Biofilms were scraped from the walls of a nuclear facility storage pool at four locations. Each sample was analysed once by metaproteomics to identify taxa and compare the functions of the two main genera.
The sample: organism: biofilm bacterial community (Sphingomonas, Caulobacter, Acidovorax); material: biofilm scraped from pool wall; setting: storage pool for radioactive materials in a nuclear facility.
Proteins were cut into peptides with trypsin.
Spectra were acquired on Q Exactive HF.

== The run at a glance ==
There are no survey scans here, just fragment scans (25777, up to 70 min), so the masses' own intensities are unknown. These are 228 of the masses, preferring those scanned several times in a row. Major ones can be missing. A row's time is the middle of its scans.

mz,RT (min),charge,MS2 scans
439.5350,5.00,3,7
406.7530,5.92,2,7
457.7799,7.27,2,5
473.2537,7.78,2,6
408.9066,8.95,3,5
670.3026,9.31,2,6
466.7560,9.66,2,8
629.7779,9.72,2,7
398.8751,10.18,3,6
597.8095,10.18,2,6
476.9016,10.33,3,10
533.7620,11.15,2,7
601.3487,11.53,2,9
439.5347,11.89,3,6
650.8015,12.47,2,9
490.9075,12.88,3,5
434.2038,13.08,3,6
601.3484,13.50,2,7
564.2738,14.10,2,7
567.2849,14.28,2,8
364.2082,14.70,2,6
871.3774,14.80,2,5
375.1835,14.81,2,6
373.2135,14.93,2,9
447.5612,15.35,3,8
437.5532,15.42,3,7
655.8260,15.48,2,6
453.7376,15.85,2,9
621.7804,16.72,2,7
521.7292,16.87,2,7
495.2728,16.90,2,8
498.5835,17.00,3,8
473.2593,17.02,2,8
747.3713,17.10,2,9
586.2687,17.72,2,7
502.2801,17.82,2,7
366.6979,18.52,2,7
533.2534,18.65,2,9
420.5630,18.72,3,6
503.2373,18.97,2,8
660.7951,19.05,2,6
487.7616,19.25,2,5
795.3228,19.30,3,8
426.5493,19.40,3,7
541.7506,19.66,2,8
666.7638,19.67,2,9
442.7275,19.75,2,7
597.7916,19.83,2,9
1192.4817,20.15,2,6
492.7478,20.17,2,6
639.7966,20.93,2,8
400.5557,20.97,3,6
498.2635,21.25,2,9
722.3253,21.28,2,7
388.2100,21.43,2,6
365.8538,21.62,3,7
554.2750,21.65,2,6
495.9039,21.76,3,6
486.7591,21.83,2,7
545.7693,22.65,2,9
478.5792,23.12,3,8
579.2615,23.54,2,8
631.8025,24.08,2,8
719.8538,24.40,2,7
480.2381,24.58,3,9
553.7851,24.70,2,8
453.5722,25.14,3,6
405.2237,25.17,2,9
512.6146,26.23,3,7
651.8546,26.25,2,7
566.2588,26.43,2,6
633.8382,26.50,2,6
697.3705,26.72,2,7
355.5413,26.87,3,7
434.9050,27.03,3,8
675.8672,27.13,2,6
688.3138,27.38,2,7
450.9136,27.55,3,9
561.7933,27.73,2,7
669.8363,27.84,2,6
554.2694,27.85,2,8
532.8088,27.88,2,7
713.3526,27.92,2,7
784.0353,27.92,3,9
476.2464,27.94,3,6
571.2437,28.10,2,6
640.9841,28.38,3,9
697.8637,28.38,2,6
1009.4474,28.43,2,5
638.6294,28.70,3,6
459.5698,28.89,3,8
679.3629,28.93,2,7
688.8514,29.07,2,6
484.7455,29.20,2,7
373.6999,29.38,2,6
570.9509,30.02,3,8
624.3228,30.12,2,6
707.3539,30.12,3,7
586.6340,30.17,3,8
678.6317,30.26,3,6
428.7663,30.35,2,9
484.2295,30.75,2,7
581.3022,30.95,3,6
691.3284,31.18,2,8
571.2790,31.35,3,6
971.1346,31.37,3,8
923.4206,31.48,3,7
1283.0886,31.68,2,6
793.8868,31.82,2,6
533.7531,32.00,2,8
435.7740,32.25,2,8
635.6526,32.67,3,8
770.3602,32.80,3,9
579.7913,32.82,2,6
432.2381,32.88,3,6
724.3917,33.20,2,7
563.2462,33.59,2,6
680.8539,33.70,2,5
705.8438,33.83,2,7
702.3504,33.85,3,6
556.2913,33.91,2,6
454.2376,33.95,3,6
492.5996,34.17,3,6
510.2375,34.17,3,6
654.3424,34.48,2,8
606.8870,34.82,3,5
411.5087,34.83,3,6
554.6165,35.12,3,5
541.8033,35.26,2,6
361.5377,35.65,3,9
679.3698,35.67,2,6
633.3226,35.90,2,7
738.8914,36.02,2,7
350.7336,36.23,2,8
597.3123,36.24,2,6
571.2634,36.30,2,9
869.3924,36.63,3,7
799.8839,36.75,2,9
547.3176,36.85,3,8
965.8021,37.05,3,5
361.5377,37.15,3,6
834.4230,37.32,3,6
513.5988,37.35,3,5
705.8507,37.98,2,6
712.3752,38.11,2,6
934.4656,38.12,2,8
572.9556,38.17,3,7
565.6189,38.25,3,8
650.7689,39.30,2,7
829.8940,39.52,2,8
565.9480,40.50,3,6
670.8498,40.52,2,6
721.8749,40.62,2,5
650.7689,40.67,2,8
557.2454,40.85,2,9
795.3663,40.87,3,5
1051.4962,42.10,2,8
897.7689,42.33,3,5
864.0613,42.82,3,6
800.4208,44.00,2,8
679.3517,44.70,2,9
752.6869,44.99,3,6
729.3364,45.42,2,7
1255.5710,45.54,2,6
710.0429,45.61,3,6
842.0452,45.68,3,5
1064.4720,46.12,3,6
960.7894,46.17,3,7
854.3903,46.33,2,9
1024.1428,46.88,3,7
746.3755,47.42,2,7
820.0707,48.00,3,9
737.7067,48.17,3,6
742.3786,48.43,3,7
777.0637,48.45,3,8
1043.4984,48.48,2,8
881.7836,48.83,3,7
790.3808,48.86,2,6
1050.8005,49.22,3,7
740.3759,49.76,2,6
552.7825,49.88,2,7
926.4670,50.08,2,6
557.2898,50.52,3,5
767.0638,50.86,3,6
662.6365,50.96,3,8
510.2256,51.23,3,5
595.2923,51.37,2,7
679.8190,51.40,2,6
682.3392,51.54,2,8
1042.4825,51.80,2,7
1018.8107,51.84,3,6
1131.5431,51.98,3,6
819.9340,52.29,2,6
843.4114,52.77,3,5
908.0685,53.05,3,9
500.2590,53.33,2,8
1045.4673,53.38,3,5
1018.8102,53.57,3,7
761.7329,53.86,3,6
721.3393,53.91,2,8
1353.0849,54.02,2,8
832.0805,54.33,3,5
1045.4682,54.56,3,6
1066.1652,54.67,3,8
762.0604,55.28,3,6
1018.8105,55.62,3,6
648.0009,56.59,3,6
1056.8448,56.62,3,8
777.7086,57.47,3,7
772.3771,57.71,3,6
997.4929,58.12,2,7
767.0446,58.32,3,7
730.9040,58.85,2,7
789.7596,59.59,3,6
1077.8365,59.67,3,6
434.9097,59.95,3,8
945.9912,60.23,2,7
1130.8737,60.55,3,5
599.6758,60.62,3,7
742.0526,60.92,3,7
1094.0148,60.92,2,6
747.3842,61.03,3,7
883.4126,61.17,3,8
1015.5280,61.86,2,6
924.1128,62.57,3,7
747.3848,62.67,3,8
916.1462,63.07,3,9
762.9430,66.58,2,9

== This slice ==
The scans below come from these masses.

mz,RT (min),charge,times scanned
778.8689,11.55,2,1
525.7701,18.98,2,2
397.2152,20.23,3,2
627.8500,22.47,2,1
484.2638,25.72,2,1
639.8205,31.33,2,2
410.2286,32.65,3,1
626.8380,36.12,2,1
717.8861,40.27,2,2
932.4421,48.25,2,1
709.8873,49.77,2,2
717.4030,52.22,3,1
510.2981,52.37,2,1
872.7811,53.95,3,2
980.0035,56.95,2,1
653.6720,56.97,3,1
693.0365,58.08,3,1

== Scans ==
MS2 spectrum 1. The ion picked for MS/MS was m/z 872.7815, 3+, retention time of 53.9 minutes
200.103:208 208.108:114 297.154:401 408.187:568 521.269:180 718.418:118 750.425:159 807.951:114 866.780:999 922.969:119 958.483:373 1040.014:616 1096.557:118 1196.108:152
Proposed peptides:
#1 QPAQLYADDDAGRAELLASLNASVK (good, 90%)
Matched peaks: int(AQ) = 200.103; b2-H2O = 208.108; b3 = 297.154; b4-NH3 = 408.187; b5-NH3 = 521.269; y15++ = 750.425; y16++ = 807.951; parent-H2O+++ = 866.780; y18++ = 922.969; y19++ = 958.483; y20++ = 1040.014; y21++ = 1096.557; y23++ = 1196.108

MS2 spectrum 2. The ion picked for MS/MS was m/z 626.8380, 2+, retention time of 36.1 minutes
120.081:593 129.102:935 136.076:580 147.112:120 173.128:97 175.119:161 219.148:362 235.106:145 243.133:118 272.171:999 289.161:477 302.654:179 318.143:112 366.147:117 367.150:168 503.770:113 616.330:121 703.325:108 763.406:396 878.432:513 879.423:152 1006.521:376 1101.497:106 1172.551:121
Proposed peptides:
#1 FVKDFVLDNR (firm, 99%)
Matched peaks: immonium F = 120.081; y1 = 175.119; a2 = 219.148; y2 = 289.161; y8++ = 503.770; y5 = 616.330; y6 = 763.406; y7 = 878.432; y8 = 1006.521

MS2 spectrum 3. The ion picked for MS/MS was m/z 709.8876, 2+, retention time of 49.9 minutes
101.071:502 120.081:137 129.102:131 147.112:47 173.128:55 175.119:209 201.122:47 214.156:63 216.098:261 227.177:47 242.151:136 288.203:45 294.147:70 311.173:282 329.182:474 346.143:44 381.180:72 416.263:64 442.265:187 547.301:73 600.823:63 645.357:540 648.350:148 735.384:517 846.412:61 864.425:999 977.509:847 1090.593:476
Proposed peptides:
#1 LSQLLESTMQIR (firm, 99%)
Matched peaks: immonium Q = 101.071; a2 = 173.128; y1 = 175.119; b2 = 201.122; int(QL-CO) = 214.156; int(SQ) = 216.098; int(LL) = 227.177; int(QL) = 242.151; y2 = 288.203; b3-H2O = 311.173; b3 = 329.182; y3 = 416.263; b4 = 442.265; y4 = 547.301; y10-H2O++ = 600.823; y5 = 648.350; y6 = 735.384; y7-H2O = 846.412; y7 = 864.425; y8 = 977.509; y9 = 1090.593

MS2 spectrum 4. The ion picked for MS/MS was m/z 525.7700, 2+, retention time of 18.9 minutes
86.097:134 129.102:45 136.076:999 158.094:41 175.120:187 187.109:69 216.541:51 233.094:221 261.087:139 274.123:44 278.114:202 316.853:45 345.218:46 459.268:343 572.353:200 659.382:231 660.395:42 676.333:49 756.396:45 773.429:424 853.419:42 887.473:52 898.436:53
Proposed peptides:
#1 YNNSINAVR (firm, 99%)
Matched peaks: immonium L/I = 86.097; immonium Y = 136.076; y1-NH3 = 158.094; y1 = 175.120; b2-NH3 = 261.087; b2 = 278.114; y4 = 459.268; y5 = 572.353; y6 = 659.382; y7-NH3 = 756.396; y7 = 773.429; y8 = 887.473

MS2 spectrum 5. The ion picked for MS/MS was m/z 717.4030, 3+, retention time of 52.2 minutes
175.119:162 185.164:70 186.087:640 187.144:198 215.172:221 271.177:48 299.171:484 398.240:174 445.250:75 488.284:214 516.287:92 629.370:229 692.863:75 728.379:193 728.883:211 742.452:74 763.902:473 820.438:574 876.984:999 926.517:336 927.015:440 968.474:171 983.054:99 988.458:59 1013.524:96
Proposed peptides:
#1 ANLVIIAATNRPEAIDEALR (firm, 99%)
Matched peaks: y1 = 175.119; b2 = 186.087; a3 = 271.177; b3 = 299.171; b4 = 398.240; y4 = 488.284; y12++ = 692.863; y13++ = 728.379; y13++ M+1 = 728.883; y14++ = 763.902; y15++ = 820.438; y16++ = 876.984; y17++ = 926.517; y17++ M+1 = 927.015; y18++ = 983.054; y9 = 1013.524

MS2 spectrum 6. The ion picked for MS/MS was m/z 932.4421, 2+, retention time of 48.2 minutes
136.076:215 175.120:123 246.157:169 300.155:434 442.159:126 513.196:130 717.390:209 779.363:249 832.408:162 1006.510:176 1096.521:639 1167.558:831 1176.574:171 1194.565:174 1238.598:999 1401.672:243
Proposed peptides:
#1 IADYYAAYTDTAGIEAR (firm, 99%)
Matched peaks: immonium Y = 136.076; y1 = 175.120; y2 = 246.157; b3 = 300.155; int(DYY) = 442.159; int(ADYY) = 513.196; y7 = 717.390; y8 = 832.408; y10 = 1096.521; y11 = 1167.558; y12 = 1238.598; y13 = 1401.672

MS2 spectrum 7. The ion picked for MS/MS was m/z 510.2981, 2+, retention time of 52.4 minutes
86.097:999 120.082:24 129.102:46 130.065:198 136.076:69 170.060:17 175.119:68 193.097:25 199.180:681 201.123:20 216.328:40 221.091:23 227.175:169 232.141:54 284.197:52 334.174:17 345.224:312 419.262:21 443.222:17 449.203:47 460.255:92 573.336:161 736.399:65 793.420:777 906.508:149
Proposed peptides:
#1 ILGYLDIGR (firm, 99%)
Matched peaks: immonium L/I = 86.097; immonium Y = 136.076; y1 = 175.119; int(GY-CO) = 193.097; a2 = 199.180; int(GY) = 221.091; b2 = 227.175; y2 = 232.141; b3 = 284.197; int(LGY) = 334.174; y3 = 345.224; y4-NH3 = 443.222; int(GYLD) = 449.203; y4 = 460.255; y5 = 573.336; y6 = 736.399; y7 = 793.420; y8 = 906.508

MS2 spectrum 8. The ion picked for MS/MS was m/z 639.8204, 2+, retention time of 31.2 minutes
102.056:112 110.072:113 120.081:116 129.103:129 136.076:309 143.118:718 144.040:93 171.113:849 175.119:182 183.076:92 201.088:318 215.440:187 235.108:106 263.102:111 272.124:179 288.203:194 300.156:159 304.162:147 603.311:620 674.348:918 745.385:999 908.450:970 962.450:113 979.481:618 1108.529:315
Proposed peptides:
#1 VAEAYAAGLEER (firm, 99%)
Matched peaks: immonium E = 102.056; immonium Y = 136.076; a2 = 143.118; b2 = 171.113; y1 = 175.119; int(AE-H2O) = 183.076; int(AE) = 201.088; int(AY) = 235.108; int(AEA) = 272.124; b3 = 300.156; y2 = 304.162; y5 = 603.311; y6 = 674.348; y7 = 745.385; y8 = 908.450; y9 = 979.481; y10 = 1108.529

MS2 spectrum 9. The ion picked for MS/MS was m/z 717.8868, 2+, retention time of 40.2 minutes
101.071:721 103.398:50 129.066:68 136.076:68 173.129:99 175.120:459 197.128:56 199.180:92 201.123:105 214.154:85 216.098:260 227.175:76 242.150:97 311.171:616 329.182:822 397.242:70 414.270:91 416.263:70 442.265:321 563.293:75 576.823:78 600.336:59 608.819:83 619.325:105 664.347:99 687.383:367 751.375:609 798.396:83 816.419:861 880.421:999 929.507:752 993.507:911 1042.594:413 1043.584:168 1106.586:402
Against scan 3, the neutral mass is about 16.00 Da heavier. The peaks in common include scan 3's b2, b3, b4, y1 and y3. Moved by the same mass: scan 3's y4 to 563.293, y5 to 664.347, y6 to 751.375, y7 to 880.421, y8 to 993.507.
Proposed peptides:
#1 LSQLLESTM[+15.9949]QIR (firm, 99%)
Matched peaks: immonium Q = 101.071; a2 = 173.129; y1 = 175.120; int(LL-CO) = 199.180; b2 = 201.123; int(QL-CO) = 214.154; int(SQ) = 216.098; int(LL) = 227.175; int(QL) = 242.150; b3-H2O = 311.171; b3 = 329.182; a4 = 414.270; y3 = 416.263; b4 = 442.265; y4 = 563.293; y10-H2O++ = 608.819; y5 = 664.347; y6-CH4SO = 687.383; y6 = 751.375; y7-CH4SO = 816.419; y7 = 880.421; y8-CH4SO = 929.507; y8 = 993.507; y9-CH4SO = 1042.594; y9 = 1106.586

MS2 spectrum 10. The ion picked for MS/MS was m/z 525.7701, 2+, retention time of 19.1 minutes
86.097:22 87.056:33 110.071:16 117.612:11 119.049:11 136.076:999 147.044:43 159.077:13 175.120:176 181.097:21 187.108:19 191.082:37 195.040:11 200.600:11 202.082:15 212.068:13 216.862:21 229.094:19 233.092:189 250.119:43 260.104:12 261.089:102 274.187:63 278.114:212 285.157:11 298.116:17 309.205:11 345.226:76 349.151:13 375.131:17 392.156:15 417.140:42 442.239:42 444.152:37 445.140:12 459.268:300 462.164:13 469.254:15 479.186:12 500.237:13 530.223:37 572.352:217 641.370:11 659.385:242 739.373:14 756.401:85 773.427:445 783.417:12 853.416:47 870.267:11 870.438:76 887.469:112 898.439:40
The same precursor as scan 4 and at about the same time. The peaks in common include that scan's b2, y1, y4, y5, y6, y7 and y8.
Proposed peptides:
#1 YNNSINAVR (firm, 99%)
Matched peaks: immonium L/I = 86.097; immonium N = 87.056; immonium Y = 136.076; y1 = 175.120; int(NS) = 202.082; int(NN) = 229.094; a2 = 250.119; b2-H2O = 260.104; b2-NH3 = 261.089; y2 = 274.187; b2 = 278.114; int(NAV) = 285.157; y3 = 345.226; b3-NH3 = 375.131; b3 = 392.156; y4-NH3 = 442.239; y4 = 459.268; b4-NH3 = 462.164; b4 = 479.186; y5 = 572.352; y6-H2O = 641.370; y6 = 659.385; y7-NH3 = 756.401; y7 = 773.427; y8-NH3 = 870.438; y8 = 887.469

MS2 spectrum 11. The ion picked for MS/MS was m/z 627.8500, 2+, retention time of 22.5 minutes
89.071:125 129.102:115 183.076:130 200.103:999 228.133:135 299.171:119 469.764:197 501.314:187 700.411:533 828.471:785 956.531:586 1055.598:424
Proposed peptides:
#1 AQVQQAQAALAR (good, 90%)
Matched peaks: b2-NH3 = 183.076; b2 = 200.103; int(QV) = 228.133; b3 = 299.171; y5 = 501.314; y7 = 700.411; y8 = 828.471; y9 = 956.531; y10 = 1055.598

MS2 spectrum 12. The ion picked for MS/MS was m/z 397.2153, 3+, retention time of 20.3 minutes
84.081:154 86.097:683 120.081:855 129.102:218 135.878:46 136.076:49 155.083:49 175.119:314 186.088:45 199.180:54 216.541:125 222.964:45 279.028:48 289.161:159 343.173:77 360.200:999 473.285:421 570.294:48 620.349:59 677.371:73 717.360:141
Proposed peptides:
#1 AKDTPGFIANR (firm, 98%)
Matched peaks: immonium K-NH3 = 84.081; immonium L/I = 86.097; immonium F = 120.081; int(PG) = 155.083; y1 = 175.119; int(AN) = 186.088; y2 = 289.161; y3-NH3 = 343.173; y3 = 360.200; y4 = 473.285; b6 = 570.294; y5 = 620.349; y6 = 677.371; b7 = 717.360

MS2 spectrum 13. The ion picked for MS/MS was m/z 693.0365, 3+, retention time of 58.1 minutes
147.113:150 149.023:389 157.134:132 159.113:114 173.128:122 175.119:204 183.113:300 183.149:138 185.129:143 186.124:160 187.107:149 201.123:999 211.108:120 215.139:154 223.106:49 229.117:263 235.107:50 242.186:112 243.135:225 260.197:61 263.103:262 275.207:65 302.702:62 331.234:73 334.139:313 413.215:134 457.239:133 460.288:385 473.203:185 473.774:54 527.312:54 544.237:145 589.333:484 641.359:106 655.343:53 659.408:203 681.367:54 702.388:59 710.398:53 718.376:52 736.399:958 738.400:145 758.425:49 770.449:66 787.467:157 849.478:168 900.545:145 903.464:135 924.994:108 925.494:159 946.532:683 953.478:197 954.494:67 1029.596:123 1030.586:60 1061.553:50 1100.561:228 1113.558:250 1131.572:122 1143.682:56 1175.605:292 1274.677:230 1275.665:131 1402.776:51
Proposed peptides:
#1 EVFDALKVNDPLFETALR (firm, 99%)
Matched peaks: int(AL-CO) = 157.134; y1 = 175.119; int(AL) = 185.129; a2 = 201.123; b2-H2O = 211.108; b2 = 229.117; int(FD-CO) = 235.107; int(LK) = 242.186; int(FD) = 263.103; int(FDA) = 334.139; int(KVND) = 457.239; y4 = 460.288; b4-H2O = 473.203; y8++ = 473.774; b5-H2O = 544.237; y5 = 589.333; y6-H2O = 718.376; y6 = 736.399; y13++ = 758.425; y7 = 849.478; y16++ = 924.994; y16++ M+1 = 925.494; y8 = 946.532; y9 = 1061.553; b10-H2O = 1113.558; b10 = 1131.572; y10 = 1175.605; y11 = 1274.677; y12 = 1402.776

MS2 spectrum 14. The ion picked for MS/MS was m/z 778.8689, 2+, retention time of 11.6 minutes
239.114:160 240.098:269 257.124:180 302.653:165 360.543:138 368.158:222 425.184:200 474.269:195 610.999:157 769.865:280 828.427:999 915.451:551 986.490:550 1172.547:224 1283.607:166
Proposed peptides:
#1 QQQGEASPAADAGQAK (good, 90%)
Matched peaks: b2-H2O = 239.114; b2-NH3 = 240.098; b2 = 257.124; b3-NH3 = 368.158; b4-NH3 = 425.184; y5 = 474.269; parent-H2O++ = 769.865; y9 = 828.427; y10 = 915.451; y11 = 986.490; y13 = 1172.547; y14-NH3 = 1283.607

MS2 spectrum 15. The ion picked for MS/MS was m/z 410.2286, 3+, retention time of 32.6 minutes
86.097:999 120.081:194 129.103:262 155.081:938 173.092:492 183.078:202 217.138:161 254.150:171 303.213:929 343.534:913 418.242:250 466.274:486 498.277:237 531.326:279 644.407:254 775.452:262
Proposed peptides:
#1 EAPGVMLIDKR (firm, 99%)
Matched peaks: immonium L/I = 86.097; int(PG) = 155.081; a2 = 173.092; b2-H2O = 183.078; int(PGV) = 254.150; y2 = 303.213; y9+++ = 343.534; y3 = 418.242; y8++ = 466.274; int(PGVML) = 498.277; y4 = 531.326; y5 = 644.407; y6 = 775.452

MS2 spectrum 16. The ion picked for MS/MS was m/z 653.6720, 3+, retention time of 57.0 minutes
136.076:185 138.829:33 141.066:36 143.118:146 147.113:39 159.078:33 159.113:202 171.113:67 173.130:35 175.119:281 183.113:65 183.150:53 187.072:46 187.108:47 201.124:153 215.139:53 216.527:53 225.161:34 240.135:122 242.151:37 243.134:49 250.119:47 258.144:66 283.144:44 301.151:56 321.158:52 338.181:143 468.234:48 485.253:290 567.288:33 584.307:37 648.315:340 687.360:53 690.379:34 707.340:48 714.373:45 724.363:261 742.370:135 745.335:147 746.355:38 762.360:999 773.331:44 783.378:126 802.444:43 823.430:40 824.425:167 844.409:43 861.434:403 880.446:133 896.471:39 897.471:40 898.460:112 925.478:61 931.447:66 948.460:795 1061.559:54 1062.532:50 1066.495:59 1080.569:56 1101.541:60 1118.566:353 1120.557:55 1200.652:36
Proposed peptides:
#1 VGLENAGTVGLSVNYFYR (firm, 99%)
Matched peaks: immonium Y = 136.076; int(GT-H2O) = 141.066; int(GL-CO) = 143.118; int(GT) = 159.078; int(SV-CO) = 159.113; int(GL) = 171.113; int(TV-CO) = 173.130; y1 = 175.119; int(TV-H2O) = 183.113; int(SV) = 187.108; int(TV) = 201.124; int(LE-CO) = 215.139; int(GTV-H2O) = 240.135; int(LE) = 243.134; int(GTV) = 258.144; int(SVN-H2O) = 283.144; int(SVN) = 301.151; y2-NH3 = 321.158; y2 = 338.181; y3 = 485.253; b6-NH3 = 567.288; b6 = 584.307; y4 = 648.315; b8-H2O = 724.363; b8 = 742.370; y5-NH3 = 745.335; y5 = 762.360; b9-H2O = 823.430; b9-NH3 = 824.425; y6-NH3 = 844.409; y6 = 861.434; b10-H2O = 880.446; b10 = 898.460; y7-NH3 = 931.447; y7 = 948.460; y8 = 1061.559; b12-H2O = 1080.569; y9-NH3 = 1101.541; y9 = 1118.566

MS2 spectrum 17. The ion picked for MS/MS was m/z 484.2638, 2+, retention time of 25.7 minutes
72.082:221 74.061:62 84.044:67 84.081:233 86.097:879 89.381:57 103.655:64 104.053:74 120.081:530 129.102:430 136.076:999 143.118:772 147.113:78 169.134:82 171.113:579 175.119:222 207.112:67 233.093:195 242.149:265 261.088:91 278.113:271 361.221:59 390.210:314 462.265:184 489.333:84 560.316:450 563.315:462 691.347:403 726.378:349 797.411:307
Proposed peptides:
#1 GLAYTTSVR (firm, 99%)
Matched peaks: immonium V = 72.082; immonium T = 74.061; immonium L/I = 86.097; immonium Y = 136.076; a2 = 143.118; b2 = 171.113; y1 = 175.119; b3 = 242.149; y3 = 361.221; y7-H2O++ = 390.210; y4 = 462.265; y5 = 563.315; y6 = 726.378; y7 = 797.411

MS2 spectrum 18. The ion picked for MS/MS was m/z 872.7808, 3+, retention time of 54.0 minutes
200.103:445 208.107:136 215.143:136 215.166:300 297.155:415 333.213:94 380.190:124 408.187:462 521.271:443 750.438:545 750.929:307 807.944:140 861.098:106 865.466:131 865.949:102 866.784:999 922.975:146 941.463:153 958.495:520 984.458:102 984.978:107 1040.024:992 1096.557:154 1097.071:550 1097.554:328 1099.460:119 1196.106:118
Same precursor as scan 1 and at about the same time. Shared peaks include scan 1's b3, y15++, y16++, y18++, y19++, y20++, y21++ and y23++.
Proposed peptides:
#1 QPAQLYADDDAGRAELLASLNASVK (good, 90%)
Matched peaks: int(AQ) = 200.103; b2-H2O = 208.107; b3 = 297.155; y3 = 333.213; b4-NH3 = 408.187; b5-NH3 = 521.271; y15++ = 750.438; y16++ = 807.944; y17++ = 865.466; parent-H2O+++ = 866.784; y18++ = 922.975; b18-NH3++ = 941.463; y19++ = 958.495; b9-H2O = 984.458; b19-NH3++ = 984.978; y20++ = 1040.024; y21++ = 1096.557; b10-H2O = 1099.460; y23++ = 1196.106

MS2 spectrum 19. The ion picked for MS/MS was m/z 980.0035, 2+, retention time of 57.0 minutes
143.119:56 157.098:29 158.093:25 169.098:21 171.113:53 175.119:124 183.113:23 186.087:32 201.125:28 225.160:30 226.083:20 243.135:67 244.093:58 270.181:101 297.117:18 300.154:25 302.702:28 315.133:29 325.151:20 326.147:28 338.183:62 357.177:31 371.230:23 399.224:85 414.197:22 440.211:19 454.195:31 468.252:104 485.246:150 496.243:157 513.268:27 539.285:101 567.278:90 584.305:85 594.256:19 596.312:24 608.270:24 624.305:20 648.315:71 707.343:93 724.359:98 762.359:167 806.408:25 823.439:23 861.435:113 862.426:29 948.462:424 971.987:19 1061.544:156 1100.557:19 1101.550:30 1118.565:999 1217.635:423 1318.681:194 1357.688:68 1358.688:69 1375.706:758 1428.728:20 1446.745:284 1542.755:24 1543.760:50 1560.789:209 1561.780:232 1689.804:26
Same neutral mass as scan 16, at another charge and at about the same time. The peaks in common include that scan's y1, y2, y4, y5, y6, y7, y8 and y9.
Proposed peptides:
#1 VGLENAGTVGLSVNYFYR (firm, 99%)
Matched peaks: int(GL-CO) = 143.119; b2 = 157.098; y1-NH3 = 158.093; int(GL) = 171.113; y1 = 175.119; int(TV-H2O) = 183.113; int(NA) = 186.087; int(TV) = 201.125; int(EN-H2O) = 226.083; int(LE) = 243.135; int(EN) = 244.093; b3 = 270.181; int(ENA-H2O) = 297.117; int(GLE) = 300.154; int(ENA) = 315.133; y2 = 338.183; int(LEN) = 357.177; a4 = 371.230; b4 = 399.224; int(GLEN) = 414.197; b5-NH3 = 496.243; b5 = 513.268; b6-NH3 = 567.278; b6 = 584.305; b7-NH3 = 624.305; y4 = 648.315; b8-H2O = 724.359; y5 = 762.359; b9-H2O = 823.439; y6 = 861.435; y7 = 948.462; y8 = 1061.544; y9-H2O = 1100.557; y9 = 1118.565; y10 = 1217.635; y11 = 1318.681; y12-H2O = 1357.688; y12-NH3 = 1358.688; y12 = 1375.706; y13-H2O = 1428.728; y13 = 1446.745; y14-NH3 = 1543.760; y14 = 1560.789; y14 M+1 = 1561.780

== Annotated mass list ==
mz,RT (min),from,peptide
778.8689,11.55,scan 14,QQQGEASPAADAGQAK
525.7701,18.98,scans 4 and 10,YNNSINAVR
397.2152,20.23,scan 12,AKDTPGFIANR
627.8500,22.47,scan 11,AQVQQAQAALAR
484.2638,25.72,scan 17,GLAYTTSVR
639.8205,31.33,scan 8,VAEAYAAGLEER
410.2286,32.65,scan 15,EAPGVMLIDKR
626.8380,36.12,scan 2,FVKDFVLDNR
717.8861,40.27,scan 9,LSQLLESTM[+15.9949]QIR
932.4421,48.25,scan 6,IADYYAAYTDTAGIEAR
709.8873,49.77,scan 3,LSQLLESTMQIR
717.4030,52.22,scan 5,ANLVIIAATNRPEAIDEALR
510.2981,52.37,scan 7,ILGYLDIGR
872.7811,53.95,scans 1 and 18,QPAQLYADDDAGRAELLASLNASVK
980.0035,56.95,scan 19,VGLENAGTVGLSVNYFYR
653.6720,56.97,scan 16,VGLENAGTVGLSVNYFYR
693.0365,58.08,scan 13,EVFDALKVNDPLFETALR